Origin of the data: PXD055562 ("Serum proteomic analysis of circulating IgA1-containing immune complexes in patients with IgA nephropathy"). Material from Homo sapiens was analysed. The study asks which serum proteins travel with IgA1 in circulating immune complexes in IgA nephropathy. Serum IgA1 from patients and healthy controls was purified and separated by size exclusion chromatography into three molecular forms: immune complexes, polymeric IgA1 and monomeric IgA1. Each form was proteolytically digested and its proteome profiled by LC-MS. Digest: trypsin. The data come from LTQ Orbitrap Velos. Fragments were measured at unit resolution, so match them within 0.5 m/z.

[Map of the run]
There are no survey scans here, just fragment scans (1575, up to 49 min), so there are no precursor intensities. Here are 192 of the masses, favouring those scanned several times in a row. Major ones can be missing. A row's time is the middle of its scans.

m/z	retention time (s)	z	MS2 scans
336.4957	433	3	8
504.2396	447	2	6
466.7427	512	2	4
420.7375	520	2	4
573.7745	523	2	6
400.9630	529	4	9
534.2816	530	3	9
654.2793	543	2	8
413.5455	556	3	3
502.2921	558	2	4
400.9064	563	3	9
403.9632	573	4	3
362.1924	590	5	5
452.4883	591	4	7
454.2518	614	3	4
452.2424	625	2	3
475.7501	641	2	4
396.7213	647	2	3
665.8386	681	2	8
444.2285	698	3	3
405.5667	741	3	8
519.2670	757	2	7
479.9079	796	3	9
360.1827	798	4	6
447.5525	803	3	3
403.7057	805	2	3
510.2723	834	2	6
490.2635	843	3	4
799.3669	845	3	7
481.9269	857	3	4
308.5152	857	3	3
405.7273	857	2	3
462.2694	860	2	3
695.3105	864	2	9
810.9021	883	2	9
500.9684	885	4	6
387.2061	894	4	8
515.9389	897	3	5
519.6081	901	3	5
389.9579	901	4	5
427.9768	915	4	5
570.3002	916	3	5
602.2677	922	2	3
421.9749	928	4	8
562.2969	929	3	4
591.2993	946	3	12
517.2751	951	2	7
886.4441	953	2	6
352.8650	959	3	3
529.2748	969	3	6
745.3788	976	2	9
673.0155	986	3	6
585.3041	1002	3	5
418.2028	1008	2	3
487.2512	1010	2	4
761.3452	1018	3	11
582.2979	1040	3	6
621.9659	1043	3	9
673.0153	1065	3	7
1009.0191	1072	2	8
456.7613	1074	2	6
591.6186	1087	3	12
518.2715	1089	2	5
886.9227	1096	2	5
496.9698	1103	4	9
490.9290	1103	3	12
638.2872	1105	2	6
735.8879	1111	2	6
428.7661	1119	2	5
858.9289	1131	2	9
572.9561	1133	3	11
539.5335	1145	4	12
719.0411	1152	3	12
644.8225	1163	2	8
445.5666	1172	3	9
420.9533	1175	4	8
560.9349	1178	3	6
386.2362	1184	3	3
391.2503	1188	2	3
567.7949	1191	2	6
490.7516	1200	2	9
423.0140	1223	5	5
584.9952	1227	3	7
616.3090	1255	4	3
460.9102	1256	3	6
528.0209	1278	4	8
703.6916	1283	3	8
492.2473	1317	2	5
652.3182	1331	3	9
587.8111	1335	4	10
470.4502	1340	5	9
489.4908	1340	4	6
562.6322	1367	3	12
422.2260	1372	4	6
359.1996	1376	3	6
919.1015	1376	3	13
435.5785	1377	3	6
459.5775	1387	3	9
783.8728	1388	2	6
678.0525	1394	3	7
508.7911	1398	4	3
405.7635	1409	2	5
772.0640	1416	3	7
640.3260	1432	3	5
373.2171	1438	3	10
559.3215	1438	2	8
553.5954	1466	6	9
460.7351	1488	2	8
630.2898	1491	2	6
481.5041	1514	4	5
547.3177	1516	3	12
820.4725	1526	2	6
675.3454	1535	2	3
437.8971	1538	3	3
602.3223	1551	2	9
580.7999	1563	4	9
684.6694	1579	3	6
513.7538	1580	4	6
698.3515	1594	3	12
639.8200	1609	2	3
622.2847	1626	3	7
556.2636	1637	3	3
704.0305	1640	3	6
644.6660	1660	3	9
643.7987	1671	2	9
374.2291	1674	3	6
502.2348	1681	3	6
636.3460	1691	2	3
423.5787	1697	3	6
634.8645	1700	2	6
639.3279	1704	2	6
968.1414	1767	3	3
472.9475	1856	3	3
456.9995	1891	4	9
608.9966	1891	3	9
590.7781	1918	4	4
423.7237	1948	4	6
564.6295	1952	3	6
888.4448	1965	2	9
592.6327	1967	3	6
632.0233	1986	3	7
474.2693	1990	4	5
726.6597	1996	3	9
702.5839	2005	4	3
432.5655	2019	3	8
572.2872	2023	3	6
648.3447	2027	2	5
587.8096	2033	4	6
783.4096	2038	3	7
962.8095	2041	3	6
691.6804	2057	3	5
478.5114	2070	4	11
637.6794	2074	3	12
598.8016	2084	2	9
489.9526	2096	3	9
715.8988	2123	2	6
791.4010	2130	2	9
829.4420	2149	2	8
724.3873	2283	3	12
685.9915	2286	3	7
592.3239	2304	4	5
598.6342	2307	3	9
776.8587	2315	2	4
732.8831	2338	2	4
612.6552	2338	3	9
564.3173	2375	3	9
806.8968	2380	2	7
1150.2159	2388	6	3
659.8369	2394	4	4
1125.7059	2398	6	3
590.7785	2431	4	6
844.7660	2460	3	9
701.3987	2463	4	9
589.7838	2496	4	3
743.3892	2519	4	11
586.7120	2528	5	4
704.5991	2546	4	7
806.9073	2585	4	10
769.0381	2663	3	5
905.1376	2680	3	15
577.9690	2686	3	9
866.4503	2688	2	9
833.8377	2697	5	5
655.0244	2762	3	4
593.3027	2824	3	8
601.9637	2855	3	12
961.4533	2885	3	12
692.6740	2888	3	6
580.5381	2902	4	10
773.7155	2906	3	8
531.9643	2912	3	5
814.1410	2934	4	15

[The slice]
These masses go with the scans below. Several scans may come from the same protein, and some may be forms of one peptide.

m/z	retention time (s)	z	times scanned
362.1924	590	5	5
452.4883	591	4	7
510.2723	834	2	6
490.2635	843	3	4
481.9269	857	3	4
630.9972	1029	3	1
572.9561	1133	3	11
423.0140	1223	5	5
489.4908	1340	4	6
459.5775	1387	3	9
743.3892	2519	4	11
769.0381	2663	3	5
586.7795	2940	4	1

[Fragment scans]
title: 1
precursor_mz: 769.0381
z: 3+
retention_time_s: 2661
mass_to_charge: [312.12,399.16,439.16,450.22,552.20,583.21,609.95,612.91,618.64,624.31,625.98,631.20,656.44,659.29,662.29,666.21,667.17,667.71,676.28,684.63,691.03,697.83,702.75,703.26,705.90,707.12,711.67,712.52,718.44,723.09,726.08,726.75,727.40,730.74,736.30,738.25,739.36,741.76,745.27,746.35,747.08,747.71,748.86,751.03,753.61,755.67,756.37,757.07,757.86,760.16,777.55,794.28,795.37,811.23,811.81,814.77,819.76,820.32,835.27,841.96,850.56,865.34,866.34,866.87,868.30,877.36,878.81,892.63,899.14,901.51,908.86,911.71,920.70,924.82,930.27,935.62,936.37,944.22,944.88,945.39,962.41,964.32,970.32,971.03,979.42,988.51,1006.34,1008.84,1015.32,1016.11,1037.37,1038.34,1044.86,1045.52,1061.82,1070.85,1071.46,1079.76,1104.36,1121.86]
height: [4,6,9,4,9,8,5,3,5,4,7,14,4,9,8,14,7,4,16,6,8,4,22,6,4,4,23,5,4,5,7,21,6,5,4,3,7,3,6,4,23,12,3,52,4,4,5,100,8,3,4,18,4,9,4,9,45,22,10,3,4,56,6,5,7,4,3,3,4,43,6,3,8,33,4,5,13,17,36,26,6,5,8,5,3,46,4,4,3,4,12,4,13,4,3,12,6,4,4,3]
Peak annotations:
y3 439.16
y4 552.20
y5 666.21
y6 794.28
y7 865.34
y8 936.37
y9 1037.37
y10^2+ 583.21
y12^2+ 662.29
y13^2+ 726.75
y14^2+ 819.76
y15^2+ 901.51
y16^2+ 944.88
y17^2+ 988.51
y17^3+ 659.29
y18^2+ 1044.86
b7-H2O 835.27
b8-H2O 964.32
b12-H2O^2+ 676.28
b17-H2O^2+ 924.82
b19-H2O^2+ 1070.85
b14-NH3^2+ or b14-H2O^2+ 747.71
y6 iso1 795.37
y7 iso1 866.34
y9 iso1 1038.34
Ranked matches:
  ESLSSYWESAKTAAQNLYEK, 99%
Source protein: Apolipoprotein C-II (APOC2, P02655)

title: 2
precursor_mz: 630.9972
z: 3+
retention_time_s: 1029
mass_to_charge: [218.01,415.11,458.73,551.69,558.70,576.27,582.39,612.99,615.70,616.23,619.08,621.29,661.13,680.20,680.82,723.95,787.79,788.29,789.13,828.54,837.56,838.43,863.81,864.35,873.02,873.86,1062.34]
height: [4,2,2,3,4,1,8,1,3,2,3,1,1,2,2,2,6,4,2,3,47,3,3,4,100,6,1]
Peak annotations:
y2 218.01
b12^2+ 615.70
b16^2+ 837.56
b17^2+ 873.02
b16-H2O^2+ 828.54
Ranked matches:
  KAVYVVIGDGVEEEQGAK, 90%
Source protein: Protein phosphatase EYA2 (EYA2, O00167)

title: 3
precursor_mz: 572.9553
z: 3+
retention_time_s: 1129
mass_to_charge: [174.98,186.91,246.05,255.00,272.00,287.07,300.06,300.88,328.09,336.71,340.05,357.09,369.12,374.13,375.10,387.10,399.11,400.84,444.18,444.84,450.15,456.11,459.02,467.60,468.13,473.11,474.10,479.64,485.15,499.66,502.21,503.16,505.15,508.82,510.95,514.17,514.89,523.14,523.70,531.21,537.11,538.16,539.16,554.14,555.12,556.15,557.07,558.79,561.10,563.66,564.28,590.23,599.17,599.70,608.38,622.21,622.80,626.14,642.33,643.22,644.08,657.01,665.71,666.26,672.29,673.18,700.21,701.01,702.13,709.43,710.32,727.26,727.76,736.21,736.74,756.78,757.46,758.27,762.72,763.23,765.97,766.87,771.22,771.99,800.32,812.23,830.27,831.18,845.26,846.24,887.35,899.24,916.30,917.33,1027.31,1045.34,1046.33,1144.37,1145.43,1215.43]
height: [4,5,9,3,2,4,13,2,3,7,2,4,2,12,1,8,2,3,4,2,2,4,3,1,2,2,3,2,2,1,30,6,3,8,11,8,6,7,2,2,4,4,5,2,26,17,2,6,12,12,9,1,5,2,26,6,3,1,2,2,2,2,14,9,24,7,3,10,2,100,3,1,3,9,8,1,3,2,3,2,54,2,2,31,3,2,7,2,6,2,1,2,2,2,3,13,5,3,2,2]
Peak annotations:
y1 174.98
y2 246.05
y3 374.13
y4 502.21
y6 672.29
y7 800.32
y8 887.35
y8^2+ 444.18
y9^2+ 508.82
y11^2+ 622.21
y12^2+ 665.71
y13^2+ 709.43
y14^2+ 765.97
b2 186.91
b3 300.06
b4 387.10
b5 474.10
b8 830.27
b10 1045.34
b10^2+ 523.14
b12^2+ 608.38
b14^2+ 736.21
b15^2+ 771.99
y3-NH3 357.09
b5-H2O 456.11
b10-H2O^2+ 514.17
b6-H2O or y5-H2O 555.12
b11-H2O^2+ or y10-H2O^2+ 563.66
y3 iso1 375.10
y4 iso1 503.16
y6 iso1 673.18
b8 iso1 831.18
b10 iso1 1046.33
Ranked matches:
  DALSSVQESQVAQQAR, 98%
Source protein: Apolipoprotein C-III (APOC3, P02656)

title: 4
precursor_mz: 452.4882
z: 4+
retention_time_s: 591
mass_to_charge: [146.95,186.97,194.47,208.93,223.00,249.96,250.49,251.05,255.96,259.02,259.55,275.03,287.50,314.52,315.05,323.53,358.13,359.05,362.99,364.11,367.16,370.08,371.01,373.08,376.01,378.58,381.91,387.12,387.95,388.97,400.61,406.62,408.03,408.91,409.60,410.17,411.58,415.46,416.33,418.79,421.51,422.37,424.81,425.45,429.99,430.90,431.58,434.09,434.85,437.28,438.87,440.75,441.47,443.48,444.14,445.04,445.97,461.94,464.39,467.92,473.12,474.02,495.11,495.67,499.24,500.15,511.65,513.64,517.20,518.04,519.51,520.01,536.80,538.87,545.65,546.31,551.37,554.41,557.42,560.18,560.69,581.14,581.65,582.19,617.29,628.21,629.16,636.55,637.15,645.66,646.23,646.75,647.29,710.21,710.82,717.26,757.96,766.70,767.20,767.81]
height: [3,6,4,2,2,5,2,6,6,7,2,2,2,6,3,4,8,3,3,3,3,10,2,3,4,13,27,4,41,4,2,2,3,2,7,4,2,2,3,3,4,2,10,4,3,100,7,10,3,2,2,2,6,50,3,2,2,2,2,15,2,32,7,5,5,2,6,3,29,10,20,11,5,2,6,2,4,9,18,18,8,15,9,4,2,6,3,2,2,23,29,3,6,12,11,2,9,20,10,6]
Peak annotations:
y1 146.95
y5 646.23
y6 717.26
y15^3+ 557.42
b2 251.05
b11^2+ 581.14
b14^2+ 766.70
b15^3+ 554.41
b14-H2O^2+ 757.96
b3-H2O or y3-H2O 370.08
y4 or b4 517.20
b12^2+ or y12^2+ 645.66
b13^2+ or y13^2+ 710.21
Ranked matches:
  HLHEGAKSETAEELKK, 99%
Source protein: Apolipoprotein L1 (APOL1, O14791)

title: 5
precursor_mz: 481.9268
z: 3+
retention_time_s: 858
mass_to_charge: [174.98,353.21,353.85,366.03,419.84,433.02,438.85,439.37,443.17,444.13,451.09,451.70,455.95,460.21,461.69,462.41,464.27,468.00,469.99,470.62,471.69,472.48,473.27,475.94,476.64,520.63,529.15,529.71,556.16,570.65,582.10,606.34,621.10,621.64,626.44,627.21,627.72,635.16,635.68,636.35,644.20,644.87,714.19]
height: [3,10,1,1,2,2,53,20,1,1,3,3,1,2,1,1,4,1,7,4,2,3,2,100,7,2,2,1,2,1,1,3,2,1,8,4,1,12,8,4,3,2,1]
Peak annotations:
y1 174.98
y5 644.20
y8^2+ 451.09
y9^3+ 353.21
y12^3+ 438.85
b12^2+ 635.16
b12-H2O^2+ or y5-H2O 626.44
prec-H2O^3+ 475.94
Ranked matches:
  EGAERGLSAIRER, 99%
Source protein: Apolipoprotein E (APOE, P02649)

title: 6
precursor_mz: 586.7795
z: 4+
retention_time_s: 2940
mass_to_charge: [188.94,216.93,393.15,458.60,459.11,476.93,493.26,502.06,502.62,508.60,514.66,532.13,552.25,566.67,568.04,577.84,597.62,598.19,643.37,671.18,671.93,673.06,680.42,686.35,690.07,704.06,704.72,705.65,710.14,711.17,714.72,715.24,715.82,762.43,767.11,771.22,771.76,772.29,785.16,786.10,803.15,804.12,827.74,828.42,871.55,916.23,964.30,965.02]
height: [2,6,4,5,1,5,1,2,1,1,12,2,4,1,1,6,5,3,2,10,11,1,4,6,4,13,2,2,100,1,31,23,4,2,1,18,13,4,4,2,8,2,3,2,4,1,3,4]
Peak annotations:
y17^2+ 965.02
b12^2+ 714.72
b13^2+ 771.22
b13^3+ 514.66
b6-NH3 715.24
Ranked matches:
  TWKNDSTHQNTNLNVNTSNR, 90%
Source protein: Thyrotropin-releasing hormone receptor (TRHR, P34981)

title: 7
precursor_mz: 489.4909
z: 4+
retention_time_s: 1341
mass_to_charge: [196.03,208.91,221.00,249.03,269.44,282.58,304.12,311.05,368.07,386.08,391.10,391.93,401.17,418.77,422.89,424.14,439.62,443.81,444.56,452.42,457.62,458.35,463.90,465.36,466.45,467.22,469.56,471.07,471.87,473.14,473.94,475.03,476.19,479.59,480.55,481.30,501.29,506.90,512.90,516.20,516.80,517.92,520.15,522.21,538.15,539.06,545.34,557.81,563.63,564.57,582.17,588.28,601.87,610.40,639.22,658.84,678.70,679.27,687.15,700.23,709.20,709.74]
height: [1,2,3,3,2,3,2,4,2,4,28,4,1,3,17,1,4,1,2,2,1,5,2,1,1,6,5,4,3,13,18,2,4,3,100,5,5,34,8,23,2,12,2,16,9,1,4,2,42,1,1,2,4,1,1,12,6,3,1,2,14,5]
Peak annotations:
y3 391.10
y4 538.15
b2 249.03
b3 386.08
b10^2+ 601.87
b11^2+ 658.84
b12^2+ 709.20
y3 iso1 391.93
y4 iso1 539.06
Ranked matches:
  TFHPLRSEAYNTFSER, 99%
Source protein: Coagulation factor V (F5, P12259)

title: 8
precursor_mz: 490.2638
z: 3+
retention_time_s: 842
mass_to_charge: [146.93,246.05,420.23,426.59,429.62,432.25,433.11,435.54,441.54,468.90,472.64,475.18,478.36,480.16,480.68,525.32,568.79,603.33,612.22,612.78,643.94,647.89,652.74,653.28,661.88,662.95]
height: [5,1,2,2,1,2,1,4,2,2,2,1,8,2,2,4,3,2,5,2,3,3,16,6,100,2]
Peak annotations:
y1 146.93
b10^2+ 568.79
b11^2+ 612.22
b12^2+ 661.88
b11-H2O^2+ 603.33
b12-H2O^2+ 652.74
Ranked matches:
  GLRLETHEEASVK, 90%
Source protein: Hexokinase-4 (GCK, P35557)

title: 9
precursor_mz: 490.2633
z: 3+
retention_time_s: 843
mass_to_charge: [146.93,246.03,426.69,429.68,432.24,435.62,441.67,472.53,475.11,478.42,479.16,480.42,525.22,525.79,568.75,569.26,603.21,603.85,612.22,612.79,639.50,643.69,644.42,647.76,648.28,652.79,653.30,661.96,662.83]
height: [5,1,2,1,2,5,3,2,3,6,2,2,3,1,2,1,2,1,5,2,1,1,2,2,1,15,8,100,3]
The same precursor as scan 8 and at about the same time. Recurring here: that scan's b10^2+, b11^2+, b12^2+ and y1.
Peak annotations:
y1 146.93
b10^2+ 568.75
b11^2+ 612.22
b12^2+ 661.96
b12-H2O^2+ 652.79
Ranked matches:
  GLRLETHEEASVK, 90%
Source protein: Hexokinase-4 (GCK, P35557)

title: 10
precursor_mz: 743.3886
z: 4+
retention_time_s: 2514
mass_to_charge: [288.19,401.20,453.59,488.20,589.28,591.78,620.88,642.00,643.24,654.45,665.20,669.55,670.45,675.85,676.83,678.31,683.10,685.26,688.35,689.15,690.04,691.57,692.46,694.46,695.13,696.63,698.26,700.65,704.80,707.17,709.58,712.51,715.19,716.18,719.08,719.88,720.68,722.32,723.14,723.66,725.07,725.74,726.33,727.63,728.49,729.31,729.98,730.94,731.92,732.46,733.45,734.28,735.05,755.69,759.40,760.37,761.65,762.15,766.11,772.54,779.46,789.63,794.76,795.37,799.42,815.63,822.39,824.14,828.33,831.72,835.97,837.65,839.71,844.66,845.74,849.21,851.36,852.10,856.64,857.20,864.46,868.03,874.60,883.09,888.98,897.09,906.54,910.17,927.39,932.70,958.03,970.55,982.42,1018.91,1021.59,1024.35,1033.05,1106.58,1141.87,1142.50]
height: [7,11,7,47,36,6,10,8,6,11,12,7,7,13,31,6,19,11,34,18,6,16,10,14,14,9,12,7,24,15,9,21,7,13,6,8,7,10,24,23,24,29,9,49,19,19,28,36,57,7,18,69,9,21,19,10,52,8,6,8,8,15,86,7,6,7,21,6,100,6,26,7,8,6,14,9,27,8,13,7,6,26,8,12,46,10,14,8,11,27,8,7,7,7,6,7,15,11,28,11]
Peak annotations:
y2 288.19
y3 401.20
y4 488.20
y5 589.28
y6 688.35
y7 759.40
y8 906.54
b17^2+ 982.42
b18^2+ 1033.05
b19^2+ 1106.58
b20^3+ 761.65
b21^3+ 794.76
b22^3+ 828.33
y6-H2O 670.45
y6 iso1 689.15
y7 iso1 760.37
Ranked matches:
  EKYLTWASRQEPSQGTTTFAVTSILR, 90%
Source protein: Immunoglobulin heavy constant alpha 1 (IGHA1, P01876)

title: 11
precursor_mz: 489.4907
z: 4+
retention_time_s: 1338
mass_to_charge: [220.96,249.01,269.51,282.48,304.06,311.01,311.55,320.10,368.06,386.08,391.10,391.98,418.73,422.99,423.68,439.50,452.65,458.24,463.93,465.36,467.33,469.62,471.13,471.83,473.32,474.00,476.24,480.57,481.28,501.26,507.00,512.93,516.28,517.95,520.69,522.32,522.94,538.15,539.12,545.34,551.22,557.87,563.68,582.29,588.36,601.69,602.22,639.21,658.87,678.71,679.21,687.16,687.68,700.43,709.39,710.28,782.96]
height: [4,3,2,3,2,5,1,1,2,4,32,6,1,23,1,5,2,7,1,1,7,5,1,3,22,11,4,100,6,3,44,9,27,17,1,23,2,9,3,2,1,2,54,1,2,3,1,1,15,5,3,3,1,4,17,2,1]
The same precursor as scan 7 and at about the same time. The peaks in common include that scan's b2, b3, b10^2+, b11^2+, b12^2+, y3 and y4.
Peak annotations:
y3 391.10
y4 538.15
b2 249.01
b3 386.08
b10^2+ 601.69
b11^2+ 658.87
b12^2+ 709.39
b12^3+ 473.32
b13^3+ 522.32
y13-H2O^3+ 517.95
a2 220.96
y3 iso1 391.98
y4 iso1 539.12
Ranked matches:
  TFHPLRSEAYNTFSER, 99%
Source protein: Coagulation factor V (F5, P12259)

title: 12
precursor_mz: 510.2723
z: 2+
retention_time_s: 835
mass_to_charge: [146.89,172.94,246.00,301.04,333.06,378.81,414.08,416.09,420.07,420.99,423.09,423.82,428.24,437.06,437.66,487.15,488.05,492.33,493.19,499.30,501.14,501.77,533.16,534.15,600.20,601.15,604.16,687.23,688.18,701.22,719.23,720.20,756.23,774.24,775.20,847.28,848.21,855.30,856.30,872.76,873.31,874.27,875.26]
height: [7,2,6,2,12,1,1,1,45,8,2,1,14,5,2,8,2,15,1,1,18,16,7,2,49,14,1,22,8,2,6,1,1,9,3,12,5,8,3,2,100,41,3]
Peak annotations:
y1 146.89
y2 246.00
y3 333.06
y4 420.07
y5 533.16
y7 719.23
y8 847.28
b2 172.94
b3 301.04
b4 416.09
b5 487.15
b6 600.20
b7 687.23
b8 774.24
b9 873.31
y7-H2O 701.22
b8-H2O 756.23
b9-H2O 855.30
b9-H2O^2+ 428.24
prec-H2O^2+ 501.14
y4 iso1 420.99
b5 iso1 488.05
y5 iso1 534.15
b6 iso1 601.15
b7 iso1 688.18
y7 iso1 720.20
b8 iso1 775.20
y8 iso1 848.21
b9 iso1 874.27
Ranked matches:
  TAKDALSSVQ, 99%
Source protein: Apolipoprotein C-III (APOC3, P02656)

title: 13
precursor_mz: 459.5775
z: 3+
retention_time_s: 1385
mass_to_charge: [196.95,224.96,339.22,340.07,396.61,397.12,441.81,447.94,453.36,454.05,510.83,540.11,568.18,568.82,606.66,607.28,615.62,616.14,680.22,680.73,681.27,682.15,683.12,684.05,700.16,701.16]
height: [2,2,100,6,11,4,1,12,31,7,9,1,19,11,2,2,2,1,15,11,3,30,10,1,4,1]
Peak annotations:
y5^2+ 339.22
y6^2+ 396.61
y7^2+ 453.36
y8^2+ 510.83
b6 700.16
y9^2+ or b5-NH3 568.18
b6 iso1 701.16
Ranked matches:
  QIDDIDVRFQK, 99%
Source protein: Apolipoprotein B-100 (APOB, P04114)

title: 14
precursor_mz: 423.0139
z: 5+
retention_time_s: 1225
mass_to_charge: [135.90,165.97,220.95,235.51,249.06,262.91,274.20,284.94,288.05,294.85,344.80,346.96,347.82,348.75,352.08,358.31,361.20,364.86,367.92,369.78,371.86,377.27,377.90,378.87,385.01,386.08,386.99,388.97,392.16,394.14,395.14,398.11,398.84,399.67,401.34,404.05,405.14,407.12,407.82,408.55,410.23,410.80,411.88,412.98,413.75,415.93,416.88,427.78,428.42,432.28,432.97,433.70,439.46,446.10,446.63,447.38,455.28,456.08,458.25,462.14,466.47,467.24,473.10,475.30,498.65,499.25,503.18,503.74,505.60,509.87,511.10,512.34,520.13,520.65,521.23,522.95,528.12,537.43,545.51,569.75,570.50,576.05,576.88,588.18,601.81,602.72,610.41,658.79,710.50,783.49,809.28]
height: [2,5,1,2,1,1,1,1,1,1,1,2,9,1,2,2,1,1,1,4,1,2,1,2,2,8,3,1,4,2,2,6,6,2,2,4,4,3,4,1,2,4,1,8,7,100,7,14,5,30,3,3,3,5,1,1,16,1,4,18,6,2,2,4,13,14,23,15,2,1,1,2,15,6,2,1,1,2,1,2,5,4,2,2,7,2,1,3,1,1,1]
Against scan 7, the neutral mass is about 156.10 Da heavier. Shared peaks include scan 7's b3, b10^2+ and b11^2+.
Peak annotations:
y5^2+ 347.82
b3 386.08
b9^2+ 520.13
b10^2+ 601.81
b11^2+ 658.79
y7^2+ or a4 455.28
b3 iso1 386.99
Ranked matches:
  TFHPLRSEAYNTFSERR, 99%
Source protein: Coagulation factor V (F5, P12259)

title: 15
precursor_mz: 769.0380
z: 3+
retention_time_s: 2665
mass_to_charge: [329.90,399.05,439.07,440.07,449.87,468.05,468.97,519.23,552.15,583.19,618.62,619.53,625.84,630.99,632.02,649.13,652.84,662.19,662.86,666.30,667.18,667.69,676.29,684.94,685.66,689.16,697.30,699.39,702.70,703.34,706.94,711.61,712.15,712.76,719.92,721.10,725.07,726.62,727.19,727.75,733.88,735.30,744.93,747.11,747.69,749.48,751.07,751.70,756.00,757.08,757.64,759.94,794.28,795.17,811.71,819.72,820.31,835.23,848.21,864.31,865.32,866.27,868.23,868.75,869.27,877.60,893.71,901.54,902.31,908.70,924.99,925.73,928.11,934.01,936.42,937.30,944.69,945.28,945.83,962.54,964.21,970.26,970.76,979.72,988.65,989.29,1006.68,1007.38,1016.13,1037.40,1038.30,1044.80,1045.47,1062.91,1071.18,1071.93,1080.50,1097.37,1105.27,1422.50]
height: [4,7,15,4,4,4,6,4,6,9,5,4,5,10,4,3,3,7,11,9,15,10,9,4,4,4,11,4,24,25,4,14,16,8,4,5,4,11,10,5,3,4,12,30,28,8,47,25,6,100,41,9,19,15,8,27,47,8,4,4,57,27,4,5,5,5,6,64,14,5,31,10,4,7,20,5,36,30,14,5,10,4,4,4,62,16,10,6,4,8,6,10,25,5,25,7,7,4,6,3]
Same precursor as scan 1 and at about the same time. The peaks in common include scan 1's y8, y9, y10^2+, y13^2+, y14^2+, y15^2+, y16^2+ and y17^2+.
Peak annotations:
y3 439.07
y4 552.15
y5 666.30
y6 794.28
y7 865.32
y8 936.42
y9 1037.40
y10^2+ 583.19
y13^2+ 726.62
y14^2+ 819.72
y15^2+ 901.54
y16^2+ 944.69
y17^2+ 988.65
y18^2+ 1045.47
y18^3+ 697.30
b6 667.18
b17^2+ 934.01
b4-H2O 399.05
b7-H2O 835.23
b8-H2O 964.21
b12-H2O^2+ 676.29
b17-H2O^2+ 924.99
b19-H2O^2+ 1071.18
y3 iso1 440.07
y7 iso1 866.27
y8 iso1 937.30
y9 iso1 1038.30
Ranked matches:
  ESLSSYWESAKTAAQNLYEK, 99%
Source protein: Apolipoprotein C-II (APOC2, P02655)

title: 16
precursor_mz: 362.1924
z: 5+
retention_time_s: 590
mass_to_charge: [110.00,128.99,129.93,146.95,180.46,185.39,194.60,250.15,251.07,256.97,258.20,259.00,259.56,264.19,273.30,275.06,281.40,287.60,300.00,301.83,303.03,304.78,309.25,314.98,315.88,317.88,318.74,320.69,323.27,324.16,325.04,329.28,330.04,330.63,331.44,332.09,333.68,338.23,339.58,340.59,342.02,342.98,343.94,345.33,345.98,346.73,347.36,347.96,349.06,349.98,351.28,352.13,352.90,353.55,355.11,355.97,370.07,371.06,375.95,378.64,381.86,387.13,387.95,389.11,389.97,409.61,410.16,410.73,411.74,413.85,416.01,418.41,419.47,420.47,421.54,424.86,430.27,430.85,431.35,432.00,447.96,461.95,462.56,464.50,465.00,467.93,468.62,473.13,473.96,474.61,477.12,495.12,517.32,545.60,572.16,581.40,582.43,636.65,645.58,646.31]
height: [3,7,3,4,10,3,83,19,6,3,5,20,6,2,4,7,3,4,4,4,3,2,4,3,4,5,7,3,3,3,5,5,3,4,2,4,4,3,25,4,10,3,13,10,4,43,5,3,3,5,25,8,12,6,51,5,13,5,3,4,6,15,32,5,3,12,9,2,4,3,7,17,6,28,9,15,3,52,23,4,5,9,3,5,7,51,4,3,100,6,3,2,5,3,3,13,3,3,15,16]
The same neutral mass as scan 4, in a different charge state and at about the same time. Recurring here: that scan's b11^2+, y1 and y5.
Peak annotations:
y1 146.95
y2 275.06
y5 646.31
y7^2+ 409.61
b7^2+ 387.13
b11^2+ 581.40
b3^2+ or y3^2+ 194.60
b4^2+ or y4^2+ 259.00
b3-H2O or y3-H2O 370.07
b12^2+ or y12^2+ 645.58
Ranked matches:
  HLHEGAKSETAEELKK, 98%
Source protein: Apolipoprotein L1 (APOL1, O14791)

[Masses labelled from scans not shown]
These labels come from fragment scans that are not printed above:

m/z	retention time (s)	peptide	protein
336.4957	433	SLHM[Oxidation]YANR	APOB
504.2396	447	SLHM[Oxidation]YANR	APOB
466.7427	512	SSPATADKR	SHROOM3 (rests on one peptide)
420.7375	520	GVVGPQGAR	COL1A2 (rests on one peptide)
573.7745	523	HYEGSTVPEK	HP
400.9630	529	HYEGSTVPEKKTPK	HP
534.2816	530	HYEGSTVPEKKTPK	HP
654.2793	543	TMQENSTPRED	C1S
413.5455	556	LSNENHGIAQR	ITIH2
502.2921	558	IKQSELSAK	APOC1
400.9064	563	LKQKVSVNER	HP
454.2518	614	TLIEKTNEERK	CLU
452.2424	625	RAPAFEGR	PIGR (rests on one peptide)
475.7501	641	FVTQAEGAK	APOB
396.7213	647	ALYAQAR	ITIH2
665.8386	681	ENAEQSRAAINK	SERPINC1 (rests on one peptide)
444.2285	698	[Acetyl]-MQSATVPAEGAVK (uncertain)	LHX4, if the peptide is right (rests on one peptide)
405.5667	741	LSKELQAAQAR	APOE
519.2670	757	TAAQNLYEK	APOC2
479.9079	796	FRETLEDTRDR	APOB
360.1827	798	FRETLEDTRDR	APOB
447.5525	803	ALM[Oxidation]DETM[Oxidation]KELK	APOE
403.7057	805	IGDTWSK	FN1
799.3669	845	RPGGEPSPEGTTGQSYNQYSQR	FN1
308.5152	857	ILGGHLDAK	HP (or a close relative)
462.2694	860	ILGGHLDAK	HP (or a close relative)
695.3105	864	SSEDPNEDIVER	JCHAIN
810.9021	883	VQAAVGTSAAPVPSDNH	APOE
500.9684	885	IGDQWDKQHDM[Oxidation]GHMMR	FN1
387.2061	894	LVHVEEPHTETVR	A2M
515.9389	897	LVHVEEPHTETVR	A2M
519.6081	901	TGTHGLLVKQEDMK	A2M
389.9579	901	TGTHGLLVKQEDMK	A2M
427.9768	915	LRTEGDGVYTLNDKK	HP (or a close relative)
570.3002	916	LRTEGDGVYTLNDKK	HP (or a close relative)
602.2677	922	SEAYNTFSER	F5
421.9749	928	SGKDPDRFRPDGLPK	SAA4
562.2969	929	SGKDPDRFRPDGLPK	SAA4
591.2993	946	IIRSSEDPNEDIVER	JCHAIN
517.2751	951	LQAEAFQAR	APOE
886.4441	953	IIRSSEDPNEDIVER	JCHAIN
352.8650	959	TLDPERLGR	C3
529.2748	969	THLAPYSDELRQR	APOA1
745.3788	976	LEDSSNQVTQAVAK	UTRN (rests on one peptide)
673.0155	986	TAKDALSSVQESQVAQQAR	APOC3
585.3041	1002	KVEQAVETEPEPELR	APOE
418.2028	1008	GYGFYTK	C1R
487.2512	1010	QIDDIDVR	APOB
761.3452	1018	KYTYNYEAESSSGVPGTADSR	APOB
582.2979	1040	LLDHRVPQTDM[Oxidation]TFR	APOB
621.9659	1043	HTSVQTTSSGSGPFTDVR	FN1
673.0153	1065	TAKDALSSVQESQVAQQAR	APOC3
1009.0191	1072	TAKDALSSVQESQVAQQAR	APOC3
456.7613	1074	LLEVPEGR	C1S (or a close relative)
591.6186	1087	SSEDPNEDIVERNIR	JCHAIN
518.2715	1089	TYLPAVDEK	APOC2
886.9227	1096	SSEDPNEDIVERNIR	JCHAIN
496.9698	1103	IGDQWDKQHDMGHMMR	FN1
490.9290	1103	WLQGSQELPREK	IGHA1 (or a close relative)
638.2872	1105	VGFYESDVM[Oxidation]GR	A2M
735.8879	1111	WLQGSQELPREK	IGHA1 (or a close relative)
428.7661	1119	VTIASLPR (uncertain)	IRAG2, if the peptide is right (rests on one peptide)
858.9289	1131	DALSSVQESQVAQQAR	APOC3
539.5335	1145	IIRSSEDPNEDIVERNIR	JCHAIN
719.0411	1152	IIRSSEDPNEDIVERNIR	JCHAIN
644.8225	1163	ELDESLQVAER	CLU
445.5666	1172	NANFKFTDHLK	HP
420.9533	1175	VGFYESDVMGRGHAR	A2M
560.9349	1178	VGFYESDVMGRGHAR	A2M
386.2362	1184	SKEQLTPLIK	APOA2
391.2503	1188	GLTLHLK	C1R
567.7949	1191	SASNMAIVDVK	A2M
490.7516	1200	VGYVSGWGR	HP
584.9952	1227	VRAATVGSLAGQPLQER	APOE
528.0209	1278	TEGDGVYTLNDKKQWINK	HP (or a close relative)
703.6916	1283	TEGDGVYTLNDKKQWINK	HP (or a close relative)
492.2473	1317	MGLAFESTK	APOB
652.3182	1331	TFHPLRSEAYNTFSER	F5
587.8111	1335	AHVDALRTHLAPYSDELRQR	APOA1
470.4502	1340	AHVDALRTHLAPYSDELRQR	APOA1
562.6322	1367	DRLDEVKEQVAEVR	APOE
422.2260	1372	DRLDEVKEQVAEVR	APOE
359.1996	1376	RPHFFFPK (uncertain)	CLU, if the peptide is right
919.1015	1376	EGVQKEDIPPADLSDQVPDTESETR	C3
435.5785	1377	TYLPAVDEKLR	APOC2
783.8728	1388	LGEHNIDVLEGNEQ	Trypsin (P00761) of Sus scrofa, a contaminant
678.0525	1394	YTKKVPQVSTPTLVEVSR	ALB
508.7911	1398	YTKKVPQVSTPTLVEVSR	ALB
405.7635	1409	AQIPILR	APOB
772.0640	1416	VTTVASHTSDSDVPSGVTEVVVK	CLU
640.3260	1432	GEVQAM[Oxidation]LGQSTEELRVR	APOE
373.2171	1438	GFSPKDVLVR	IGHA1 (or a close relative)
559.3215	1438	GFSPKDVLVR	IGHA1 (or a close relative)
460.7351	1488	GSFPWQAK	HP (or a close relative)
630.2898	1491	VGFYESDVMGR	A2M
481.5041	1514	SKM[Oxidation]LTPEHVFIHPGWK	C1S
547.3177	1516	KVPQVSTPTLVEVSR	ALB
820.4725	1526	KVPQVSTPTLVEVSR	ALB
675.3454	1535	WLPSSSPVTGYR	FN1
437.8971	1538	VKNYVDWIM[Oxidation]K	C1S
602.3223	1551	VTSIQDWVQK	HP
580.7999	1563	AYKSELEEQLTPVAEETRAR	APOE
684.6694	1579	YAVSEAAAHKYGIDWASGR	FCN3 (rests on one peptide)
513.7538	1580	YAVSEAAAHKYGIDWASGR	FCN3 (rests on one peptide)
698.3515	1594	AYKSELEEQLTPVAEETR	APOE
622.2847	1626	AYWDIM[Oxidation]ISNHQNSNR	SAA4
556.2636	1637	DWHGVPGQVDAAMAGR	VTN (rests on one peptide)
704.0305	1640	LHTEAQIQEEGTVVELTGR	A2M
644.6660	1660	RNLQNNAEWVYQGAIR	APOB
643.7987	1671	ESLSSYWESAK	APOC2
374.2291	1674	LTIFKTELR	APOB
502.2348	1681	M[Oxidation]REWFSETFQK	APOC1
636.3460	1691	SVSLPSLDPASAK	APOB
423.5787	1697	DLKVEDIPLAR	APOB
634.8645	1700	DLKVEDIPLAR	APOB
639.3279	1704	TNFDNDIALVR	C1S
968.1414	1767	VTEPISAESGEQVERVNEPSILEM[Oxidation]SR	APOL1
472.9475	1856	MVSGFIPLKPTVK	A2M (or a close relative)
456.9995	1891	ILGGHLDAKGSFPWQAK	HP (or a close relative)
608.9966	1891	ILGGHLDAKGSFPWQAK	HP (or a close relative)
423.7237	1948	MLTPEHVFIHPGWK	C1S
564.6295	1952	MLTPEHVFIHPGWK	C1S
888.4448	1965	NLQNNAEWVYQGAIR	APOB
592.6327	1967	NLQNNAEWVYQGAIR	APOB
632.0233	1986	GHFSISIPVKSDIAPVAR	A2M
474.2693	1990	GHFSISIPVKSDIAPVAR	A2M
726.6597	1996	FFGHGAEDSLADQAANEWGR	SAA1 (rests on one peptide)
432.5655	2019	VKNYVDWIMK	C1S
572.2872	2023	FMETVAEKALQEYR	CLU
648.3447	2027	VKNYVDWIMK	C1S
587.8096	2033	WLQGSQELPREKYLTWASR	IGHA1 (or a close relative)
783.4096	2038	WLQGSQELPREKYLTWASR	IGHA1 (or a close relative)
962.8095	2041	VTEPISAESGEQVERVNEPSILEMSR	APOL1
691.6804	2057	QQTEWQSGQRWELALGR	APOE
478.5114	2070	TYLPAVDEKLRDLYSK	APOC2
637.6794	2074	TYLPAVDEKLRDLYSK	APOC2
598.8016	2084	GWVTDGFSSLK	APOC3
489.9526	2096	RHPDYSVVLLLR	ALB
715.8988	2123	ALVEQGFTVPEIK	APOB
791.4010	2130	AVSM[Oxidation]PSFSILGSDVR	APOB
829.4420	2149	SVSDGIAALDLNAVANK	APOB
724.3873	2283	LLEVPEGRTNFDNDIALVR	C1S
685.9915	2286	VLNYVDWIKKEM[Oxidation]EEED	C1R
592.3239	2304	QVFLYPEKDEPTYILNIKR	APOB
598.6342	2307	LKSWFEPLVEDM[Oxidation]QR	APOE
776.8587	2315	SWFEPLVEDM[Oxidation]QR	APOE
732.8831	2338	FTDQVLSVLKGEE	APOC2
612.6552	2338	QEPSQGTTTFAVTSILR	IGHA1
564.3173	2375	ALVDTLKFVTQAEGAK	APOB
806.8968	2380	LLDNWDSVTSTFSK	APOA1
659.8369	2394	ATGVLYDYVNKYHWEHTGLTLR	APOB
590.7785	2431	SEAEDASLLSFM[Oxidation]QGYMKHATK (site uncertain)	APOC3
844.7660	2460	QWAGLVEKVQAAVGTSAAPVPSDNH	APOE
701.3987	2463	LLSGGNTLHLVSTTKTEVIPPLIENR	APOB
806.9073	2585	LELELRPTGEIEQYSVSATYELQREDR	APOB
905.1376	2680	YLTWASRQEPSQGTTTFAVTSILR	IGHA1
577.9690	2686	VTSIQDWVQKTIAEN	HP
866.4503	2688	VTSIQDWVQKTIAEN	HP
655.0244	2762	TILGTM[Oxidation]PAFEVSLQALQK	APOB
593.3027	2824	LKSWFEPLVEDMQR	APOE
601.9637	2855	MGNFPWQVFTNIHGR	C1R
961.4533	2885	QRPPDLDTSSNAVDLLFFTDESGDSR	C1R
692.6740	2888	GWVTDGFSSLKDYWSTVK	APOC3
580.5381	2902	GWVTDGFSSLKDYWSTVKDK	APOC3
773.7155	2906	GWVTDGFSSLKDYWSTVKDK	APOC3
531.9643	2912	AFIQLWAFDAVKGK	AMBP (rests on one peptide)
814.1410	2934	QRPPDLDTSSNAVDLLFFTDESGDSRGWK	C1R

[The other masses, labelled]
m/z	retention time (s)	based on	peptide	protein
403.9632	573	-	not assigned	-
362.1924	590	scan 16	HLHEGAKSETAEELKK	APOL1
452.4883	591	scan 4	HLHEGAKSETAEELKK	APOL1
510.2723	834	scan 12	TAKDALSSVQ	APOC3
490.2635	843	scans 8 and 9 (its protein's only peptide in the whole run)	GLRLETHEEASVK	GCK (rests on one peptide)
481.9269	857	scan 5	EGAERGLSAIRER	APOE
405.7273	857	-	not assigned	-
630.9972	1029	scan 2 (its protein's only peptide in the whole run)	KAVYVVIGDGVEEEQGAK	EYA2 (rests on one peptide)
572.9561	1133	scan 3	DALSSVQESQVAQQAR	APOC3
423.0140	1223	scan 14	TFHPLRSEAYNTFSERR	F5
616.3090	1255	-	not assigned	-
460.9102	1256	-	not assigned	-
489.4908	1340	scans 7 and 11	TFHPLRSEAYNTFSER	F5
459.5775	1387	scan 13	QIDDIDVRFQK	APOB
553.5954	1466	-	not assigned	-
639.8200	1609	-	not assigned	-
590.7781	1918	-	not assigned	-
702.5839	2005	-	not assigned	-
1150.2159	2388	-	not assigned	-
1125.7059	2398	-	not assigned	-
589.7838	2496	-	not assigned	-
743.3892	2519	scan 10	EKYLTWASRQEPSQGTTTFAVTSILR	IGHA1
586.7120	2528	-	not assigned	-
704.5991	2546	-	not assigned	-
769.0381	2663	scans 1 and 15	ESLSSYWESAKTAAQNLYEK	APOC2
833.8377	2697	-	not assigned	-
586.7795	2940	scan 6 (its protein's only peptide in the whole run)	TWKNDSTHQNTNLNVNTSNR	TRHR (rests on one peptide)

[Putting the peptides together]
- Scans 3 and 12: 2 peptides of Apolipoprotein C-III (APOC3, P02656). These scans cover residues 42-60 of its 99 residues.
- Scans 7, 11 and 14: 2 peptides of Coagulation factor V (F5, P12259). These scans cover residues 1047-1063 of its 2224 residues.